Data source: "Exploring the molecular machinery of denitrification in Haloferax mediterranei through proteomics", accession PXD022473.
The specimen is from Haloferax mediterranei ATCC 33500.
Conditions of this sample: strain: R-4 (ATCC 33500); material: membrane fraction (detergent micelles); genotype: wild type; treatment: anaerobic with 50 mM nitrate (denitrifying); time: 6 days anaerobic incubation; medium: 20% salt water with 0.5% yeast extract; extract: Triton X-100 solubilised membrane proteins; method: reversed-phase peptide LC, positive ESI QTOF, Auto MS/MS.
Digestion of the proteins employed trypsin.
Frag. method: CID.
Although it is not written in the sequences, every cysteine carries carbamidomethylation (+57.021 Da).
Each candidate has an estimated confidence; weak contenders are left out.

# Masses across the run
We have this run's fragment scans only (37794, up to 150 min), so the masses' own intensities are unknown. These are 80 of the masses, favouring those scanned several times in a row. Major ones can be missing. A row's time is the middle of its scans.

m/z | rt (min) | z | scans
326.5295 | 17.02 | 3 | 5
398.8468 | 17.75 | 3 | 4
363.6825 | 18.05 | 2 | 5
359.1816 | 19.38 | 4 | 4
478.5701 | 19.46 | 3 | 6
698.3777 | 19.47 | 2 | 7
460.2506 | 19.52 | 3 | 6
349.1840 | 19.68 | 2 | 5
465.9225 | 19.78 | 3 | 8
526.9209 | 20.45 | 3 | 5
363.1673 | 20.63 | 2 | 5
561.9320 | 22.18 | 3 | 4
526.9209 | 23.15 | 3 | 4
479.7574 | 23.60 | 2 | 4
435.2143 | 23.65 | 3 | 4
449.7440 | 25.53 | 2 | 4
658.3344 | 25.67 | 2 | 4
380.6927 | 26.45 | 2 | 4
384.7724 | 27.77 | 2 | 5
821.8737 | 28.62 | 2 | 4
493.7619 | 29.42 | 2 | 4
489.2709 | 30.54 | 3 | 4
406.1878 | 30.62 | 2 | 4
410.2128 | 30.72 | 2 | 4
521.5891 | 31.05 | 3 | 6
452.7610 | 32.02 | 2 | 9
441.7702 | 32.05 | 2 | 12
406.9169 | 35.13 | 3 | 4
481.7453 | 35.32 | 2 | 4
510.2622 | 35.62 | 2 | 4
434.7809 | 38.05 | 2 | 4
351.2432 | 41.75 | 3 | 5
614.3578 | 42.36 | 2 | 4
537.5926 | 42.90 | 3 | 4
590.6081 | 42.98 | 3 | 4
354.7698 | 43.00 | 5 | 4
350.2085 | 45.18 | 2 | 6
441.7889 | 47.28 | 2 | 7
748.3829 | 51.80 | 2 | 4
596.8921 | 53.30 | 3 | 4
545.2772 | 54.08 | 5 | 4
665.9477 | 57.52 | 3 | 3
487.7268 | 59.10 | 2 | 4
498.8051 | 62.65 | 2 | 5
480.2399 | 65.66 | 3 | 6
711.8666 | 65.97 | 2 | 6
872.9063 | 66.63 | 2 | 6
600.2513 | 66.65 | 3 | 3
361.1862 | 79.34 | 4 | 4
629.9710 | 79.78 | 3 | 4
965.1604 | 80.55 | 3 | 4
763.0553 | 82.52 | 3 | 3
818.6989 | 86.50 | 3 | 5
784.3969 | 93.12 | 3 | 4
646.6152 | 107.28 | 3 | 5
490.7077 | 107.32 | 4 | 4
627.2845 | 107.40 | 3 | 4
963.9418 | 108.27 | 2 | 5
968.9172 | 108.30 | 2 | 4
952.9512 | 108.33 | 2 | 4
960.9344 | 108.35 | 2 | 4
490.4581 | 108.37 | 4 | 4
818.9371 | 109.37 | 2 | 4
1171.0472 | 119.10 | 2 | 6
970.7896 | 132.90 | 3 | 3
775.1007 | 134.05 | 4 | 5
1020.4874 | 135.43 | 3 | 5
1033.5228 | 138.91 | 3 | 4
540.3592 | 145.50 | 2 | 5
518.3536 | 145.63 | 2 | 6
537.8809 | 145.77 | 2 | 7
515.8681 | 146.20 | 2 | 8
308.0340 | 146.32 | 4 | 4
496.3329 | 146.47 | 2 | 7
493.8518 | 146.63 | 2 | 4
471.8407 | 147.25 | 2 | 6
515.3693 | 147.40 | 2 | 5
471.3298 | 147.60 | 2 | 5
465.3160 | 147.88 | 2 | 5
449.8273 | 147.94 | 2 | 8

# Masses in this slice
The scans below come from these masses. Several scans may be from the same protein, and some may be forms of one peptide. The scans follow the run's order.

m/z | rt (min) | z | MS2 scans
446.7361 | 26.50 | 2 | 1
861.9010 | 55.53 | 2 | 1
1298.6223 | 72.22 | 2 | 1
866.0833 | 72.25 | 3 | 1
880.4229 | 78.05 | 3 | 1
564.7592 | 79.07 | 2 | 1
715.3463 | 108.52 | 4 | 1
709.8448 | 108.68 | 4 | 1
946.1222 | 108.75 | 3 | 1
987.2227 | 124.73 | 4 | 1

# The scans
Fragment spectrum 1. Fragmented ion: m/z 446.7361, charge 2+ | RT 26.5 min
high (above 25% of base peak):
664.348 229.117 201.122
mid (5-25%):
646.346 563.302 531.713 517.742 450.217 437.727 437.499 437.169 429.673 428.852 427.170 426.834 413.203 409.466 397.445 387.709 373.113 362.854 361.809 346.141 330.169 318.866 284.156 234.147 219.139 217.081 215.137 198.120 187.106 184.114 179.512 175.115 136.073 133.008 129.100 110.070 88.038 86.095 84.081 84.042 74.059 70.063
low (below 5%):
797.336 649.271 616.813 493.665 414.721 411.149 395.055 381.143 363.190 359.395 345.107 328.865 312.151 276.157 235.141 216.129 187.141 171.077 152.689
Proposed peptide: DITLSESK
Confidence in the match: almost certain, 99%
Protein: ABC transporter substrate-binding protein (dppA, I3R0P6)
Marked peaks:
74.06: immonium T
84.08: immonium K-NH3
86.10: immonium L/I
88.04: a_1
201.12: a_2
215.14: internal IT
217.08: internal SE
229.12: b_2
234.15: y_2
312.15: b_3-H2O
330.17: b_3
363.19: y_3
437.73: precursor-H2O 2+
450.22: y_4
563.30: y_5
646.35: y_6-H2O
664.35: y_6

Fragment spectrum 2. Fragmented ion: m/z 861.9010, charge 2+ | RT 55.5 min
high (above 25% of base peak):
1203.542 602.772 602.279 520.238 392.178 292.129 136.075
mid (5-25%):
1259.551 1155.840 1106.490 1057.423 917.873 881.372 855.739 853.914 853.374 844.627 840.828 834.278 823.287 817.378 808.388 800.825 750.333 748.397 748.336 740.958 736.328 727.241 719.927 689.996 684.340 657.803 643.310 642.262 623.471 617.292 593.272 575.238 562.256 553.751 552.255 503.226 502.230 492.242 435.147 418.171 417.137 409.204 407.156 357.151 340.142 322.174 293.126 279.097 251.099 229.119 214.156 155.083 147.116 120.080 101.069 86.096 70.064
Proposed peptide: IDYQPPGAMGAASAMDK
Confidence in the match: highly likely, 90%
Protein: ABC transporter substrate-binding protein (dppA, I3R0P6)
Marked peaks:
70.06: immonium P
86.10: immonium L/I
101.07: immonium Q
136.08: immonium Y
229.12: b_2
251.10: internal DY-CO
279.10: internal DY
292.13: internal YQ
392.18: b_3
407.16: internal DYQ
492.24: a_4
502.23: b_4-H2O
520.24: b_4
553.75: y_12 2+
593.27: y_13-H2O 2+
602.28: y_13 2+
617.29: b_5
657.80: y_14-NH3 2+
750.33: y_8
853.37: precursor-NH3 2+
881.37: y_9
1106.49: y_12
1203.54: y_13
1259.55: b_13

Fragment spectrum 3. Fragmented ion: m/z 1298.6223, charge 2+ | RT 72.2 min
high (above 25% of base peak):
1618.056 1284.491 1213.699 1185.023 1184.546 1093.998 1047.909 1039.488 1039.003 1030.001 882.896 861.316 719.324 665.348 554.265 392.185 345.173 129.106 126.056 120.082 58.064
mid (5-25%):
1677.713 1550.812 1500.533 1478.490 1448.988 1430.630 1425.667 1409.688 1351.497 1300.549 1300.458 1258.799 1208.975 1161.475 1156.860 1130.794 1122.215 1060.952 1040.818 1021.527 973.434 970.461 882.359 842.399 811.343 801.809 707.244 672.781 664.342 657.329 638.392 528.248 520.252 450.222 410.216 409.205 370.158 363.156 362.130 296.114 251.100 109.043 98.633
Proposed peptide: IDYQPPGAMGAASAMDKDITLSESK
Confidence in the match: highly likely, 90%
Protein: ABC transporter substrate-binding protein (dppA, I3R0P6)
Marked peaks:
345.17: y_3-H2O
392.19: b_3
450.22: y_4
664.34: y_6
842.40: b_8
973.43: b_9
1030.00: y_21-H2O 2+
1039.00: y_21 2+
1094.00: y_22-H2O 2+
1184.55: y_23 2+

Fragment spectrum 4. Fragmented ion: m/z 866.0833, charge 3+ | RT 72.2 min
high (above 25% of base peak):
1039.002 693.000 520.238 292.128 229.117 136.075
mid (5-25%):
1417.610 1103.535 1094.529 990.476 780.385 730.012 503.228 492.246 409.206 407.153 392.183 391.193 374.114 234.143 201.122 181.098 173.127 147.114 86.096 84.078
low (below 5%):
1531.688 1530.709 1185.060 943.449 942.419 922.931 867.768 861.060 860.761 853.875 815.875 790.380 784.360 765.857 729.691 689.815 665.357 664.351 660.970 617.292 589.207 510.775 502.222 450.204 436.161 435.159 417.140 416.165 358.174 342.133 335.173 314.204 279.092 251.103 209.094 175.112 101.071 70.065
The same neutral mass as scan 3, in a different charge state and at about the same time. Shared peaks include scan 3's b_3, y_6 and y_21 2+.
Proposed peptide: IDYQPPGAMGAASAMDKDITLSESK
Confidence in the match: highly likely, 90%
Protein: ABC transporter substrate-binding protein (dppA, I3R0P6)
Marked peaks:
70.07: immonium P
86.10: immonium L/I
101.07: immonium Q
136.08: immonium Y
147.11: y_1
201.12: a_2
229.12: b_2
234.14: y_2
292.13: internal YQ
392.18: b_3
407.15: internal DYQ
492.25: a_4
502.22: b_4-H2O
510.78: y_9 2+
520.24: b_4
617.29: b_5
664.35: y_6
990.48: y_20 2+
1039.00: y_21 2+
1094.53: y_22-NH3 2+

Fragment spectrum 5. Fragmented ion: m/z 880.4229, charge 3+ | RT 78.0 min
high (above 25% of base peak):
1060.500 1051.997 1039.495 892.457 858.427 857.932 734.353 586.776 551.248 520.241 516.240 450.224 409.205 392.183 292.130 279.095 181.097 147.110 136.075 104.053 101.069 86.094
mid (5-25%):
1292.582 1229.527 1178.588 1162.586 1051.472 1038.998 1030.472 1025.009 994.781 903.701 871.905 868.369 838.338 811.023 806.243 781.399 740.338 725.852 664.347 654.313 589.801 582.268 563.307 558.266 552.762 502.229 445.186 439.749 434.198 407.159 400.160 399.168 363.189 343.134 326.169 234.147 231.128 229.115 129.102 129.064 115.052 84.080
Compared with scan 3, this peptide measures about 43.02 Da heavier. Shared peaks include that scan's b_3, y_4 and y_6. Shifted by that mass, divided by the ion's charge: scan 3's y_21 2+ to 1060.50.
Proposed peptide: IDYQPPGAMGAASAMDK[Carbamyl]DITLSESK
Confidence in the match: highly likely, 85%
Protein: ABC transporter substrate-binding protein (dppA, I3R0P6)
Marked peaks:
84.08: immonium K-NH3
86.09: immonium L/I
104.05: immonium M
129.06: internal GA
129.10: y_1-H2O
136.08: immonium Y
147.11: y_1
229.12: b_2
234.15: y_2
292.13: internal YQ
363.19: y_3
392.18: b_3
407.16: internal DYQ
450.22: y_4
502.23: b_4-H2O
520.24: b_4
563.31: y_5
589.80: y_10 2+
664.35: y_6
725.85: y_13-NH3 2+
734.35: y_13 2+
892.46: y_8
1030.47: b_10
1052.00: y_21-NH3 2+
1060.50: y_21 2+
1178.59: y_10
1292.58: y_11-NH3

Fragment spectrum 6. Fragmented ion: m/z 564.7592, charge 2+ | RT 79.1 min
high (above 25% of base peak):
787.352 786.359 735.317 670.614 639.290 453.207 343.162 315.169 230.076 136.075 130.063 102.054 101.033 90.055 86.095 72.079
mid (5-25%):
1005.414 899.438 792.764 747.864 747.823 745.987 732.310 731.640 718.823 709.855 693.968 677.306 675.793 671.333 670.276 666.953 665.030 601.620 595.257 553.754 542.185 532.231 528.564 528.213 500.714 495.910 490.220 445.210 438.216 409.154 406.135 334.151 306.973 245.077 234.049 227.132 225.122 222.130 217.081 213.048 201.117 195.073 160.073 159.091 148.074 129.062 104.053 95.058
Proposed peptide: [Carbamyl]-GELFWYDR
Confidence in the match: highly likely, 85%
Protein: ABC transporter substrate-binding protein (dppA, I3R0P6)
Marked peaks:
86.10: immonium L/I
101.03: b_1
102.05: immonium E
136.08: immonium Y
159.09: immonium W
230.08: b_2
315.17: a_3
334.15: internal FW
343.16: b_3
453.21: y_3
490.22: b_4
639.29: y_4
786.36: y_5
899.44: y_6

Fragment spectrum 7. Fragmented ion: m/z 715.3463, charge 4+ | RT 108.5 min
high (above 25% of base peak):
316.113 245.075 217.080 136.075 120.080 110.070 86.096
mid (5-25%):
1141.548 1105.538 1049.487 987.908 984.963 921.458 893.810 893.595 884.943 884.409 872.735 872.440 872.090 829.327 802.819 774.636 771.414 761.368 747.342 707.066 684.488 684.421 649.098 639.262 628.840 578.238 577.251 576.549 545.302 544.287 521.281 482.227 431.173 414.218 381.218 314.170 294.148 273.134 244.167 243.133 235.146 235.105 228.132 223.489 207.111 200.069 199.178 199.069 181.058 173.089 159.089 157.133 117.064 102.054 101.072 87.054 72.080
Proposed peptide: DEAYVALEEANWEDIGFINLYHPK with a sodium ion in place of a proton (+21.982 Da); the site is not settled
Confidence in the match: about even, 40%
Protein: ABC transporter substrate-binding protein (dppA, I3R0P6), if the peptide is right
Marked peaks:
72.08: immonium V
86.10: immonium L/I
87.05: immonium N
102.05: immonium E
110.07: immonium H
120.08: immonium F
136.08: immonium Y
159.09: immonium W
207.11: internal AY-CO
217.08: a_2
228.13: internal IN
235.11: internal AY
243.13: internal LE
244.17: y_2
245.08: b_2
314.17: internal ALE
316.11: b_3
381.22: y_3
544.29: y_4
578.24: b_5
771.41: y_6
872.09: y_22 3+
884.41: y_14 2+
1105.54: y_18 2+

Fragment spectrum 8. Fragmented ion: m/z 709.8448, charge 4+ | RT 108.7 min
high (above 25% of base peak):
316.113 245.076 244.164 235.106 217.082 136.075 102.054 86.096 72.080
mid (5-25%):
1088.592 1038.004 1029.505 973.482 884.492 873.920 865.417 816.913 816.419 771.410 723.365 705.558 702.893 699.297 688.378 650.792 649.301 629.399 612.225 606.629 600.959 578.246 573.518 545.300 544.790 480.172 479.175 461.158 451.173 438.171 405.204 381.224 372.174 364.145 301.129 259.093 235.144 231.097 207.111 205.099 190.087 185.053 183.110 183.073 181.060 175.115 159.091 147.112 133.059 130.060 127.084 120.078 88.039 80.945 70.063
Proposed peptide: DEAYVALEEANWEDIGFINLYHPK
Confidence in the match: almost certain, 99%
Protein: ABC transporter substrate-binding protein (dppA, I3R0P6)
Marked peaks:
70.06: immonium P
72.08: immonium V
86.10: immonium L/I
88.04: a_1
102.05: immonium E
120.08: immonium F
136.08: immonium Y
147.11: y_1
159.09: immonium W
207.11: internal AY-CO
217.08: a_2
231.10: internal EE-CO
235.11: internal AY
244.16: y_2
245.08: b_2
259.09: internal EE
301.13: internal NW
316.11: b_3
372.17: internal LEE
381.22: y_3
461.16: b_4-H2O
479.18: b_4
544.79: y_9 2+
578.25: b_5
723.37: y_12 2+
771.41: y_6
816.42: y_13 2+
884.49: y_7
973.48: y_16 2+
1038.00: y_17 2+
1088.59: y_9

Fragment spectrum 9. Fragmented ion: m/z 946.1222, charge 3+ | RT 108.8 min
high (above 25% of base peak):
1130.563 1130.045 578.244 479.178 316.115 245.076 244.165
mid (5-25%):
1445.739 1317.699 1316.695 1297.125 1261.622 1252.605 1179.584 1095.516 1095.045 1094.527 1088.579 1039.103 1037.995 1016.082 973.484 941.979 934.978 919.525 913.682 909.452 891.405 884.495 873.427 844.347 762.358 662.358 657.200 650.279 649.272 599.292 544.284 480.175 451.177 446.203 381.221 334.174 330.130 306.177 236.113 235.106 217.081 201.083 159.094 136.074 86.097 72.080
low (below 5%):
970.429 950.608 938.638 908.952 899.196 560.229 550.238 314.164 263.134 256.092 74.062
The same neutral mass as scan 8, at another charge and at about the same time. Recurring here: that scan's b_4, b_5, y_2, y_3, y_7, y_9, y_16 2+ and y_17 2+.
Proposed peptide: DEAYVALEEANWEDIGFINLYHPK
Confidence in the match: almost certain, 99%
Protein: ABC transporter substrate-binding protein (dppA, I3R0P6)
Marked peaks:
72.08: immonium V
86.10: immonium L/I
136.07: immonium Y
159.09: immonium W
217.08: a_2
235.11: internal AY
244.17: y_2
245.08: b_2
316.12: b_3
330.13: internal EEA
334.17: internal AYV
381.22: y_3
479.18: b_4
544.28: y_4
560.23: b_5-H2O
578.24: b_5
649.27: b_6
762.36: b_7
873.43: y_14 2+
884.50: y_7
891.41: b_8
908.95: y_15 2+
909.45: y_15 2+ 13C
973.48: y_16 2+
1038.00: y_17 2+
1088.58: y_9
1094.53: y_18 2+
1130.05: y_19 2+
1179.58: y_20 2+
1252.61: y_21-NH3 2+
1316.70: y_11
1317.70: y_11 13C
1445.74: y_12

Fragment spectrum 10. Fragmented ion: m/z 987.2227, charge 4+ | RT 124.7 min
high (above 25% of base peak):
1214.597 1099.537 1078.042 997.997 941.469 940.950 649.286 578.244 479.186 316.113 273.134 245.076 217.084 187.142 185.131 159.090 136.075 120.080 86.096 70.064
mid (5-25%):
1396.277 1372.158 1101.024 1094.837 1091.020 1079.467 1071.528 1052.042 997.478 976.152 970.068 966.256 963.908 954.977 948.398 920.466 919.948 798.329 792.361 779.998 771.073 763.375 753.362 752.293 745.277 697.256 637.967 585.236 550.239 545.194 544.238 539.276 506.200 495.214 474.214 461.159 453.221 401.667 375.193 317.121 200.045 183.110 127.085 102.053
Proposed peptide: unknown

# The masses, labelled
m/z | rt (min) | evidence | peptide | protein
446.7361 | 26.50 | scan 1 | DITLSESK | dppA
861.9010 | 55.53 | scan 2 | IDYQPPGAMGAASAMDK | dppA
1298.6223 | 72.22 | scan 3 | IDYQPPGAMGAASAMDKDITLSESK | dppA
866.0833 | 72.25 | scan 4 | IDYQPPGAMGAASAMDKDITLSESK | dppA
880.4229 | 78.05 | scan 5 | IDYQPPGAMGAASAMDK[Carbamyl]DITLSESK | dppA
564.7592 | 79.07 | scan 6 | [Carbamyl]-GELFWYDR | dppA
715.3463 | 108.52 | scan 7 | DEAYVALEEANWEDIGFINLYHPK, carrying a sodium ion in place of a proton (+21.982 Da) at an undetermined site (only a guess) | dppA, if the peptide is right
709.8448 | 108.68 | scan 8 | DEAYVALEEANWEDIGFINLYHPK | dppA
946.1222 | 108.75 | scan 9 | DEAYVALEEANWEDIGFINLYHPK | dppA
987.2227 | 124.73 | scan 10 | no label | -

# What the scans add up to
- Scans 1, 2, 3, 4, 5, 6, 8 and 9: 5 peptides of ABC transporter substrate-binding protein (dppA, I3R0P6). These scans cover residues 559-615 of its 615 residues. Scan 7 may belong here too.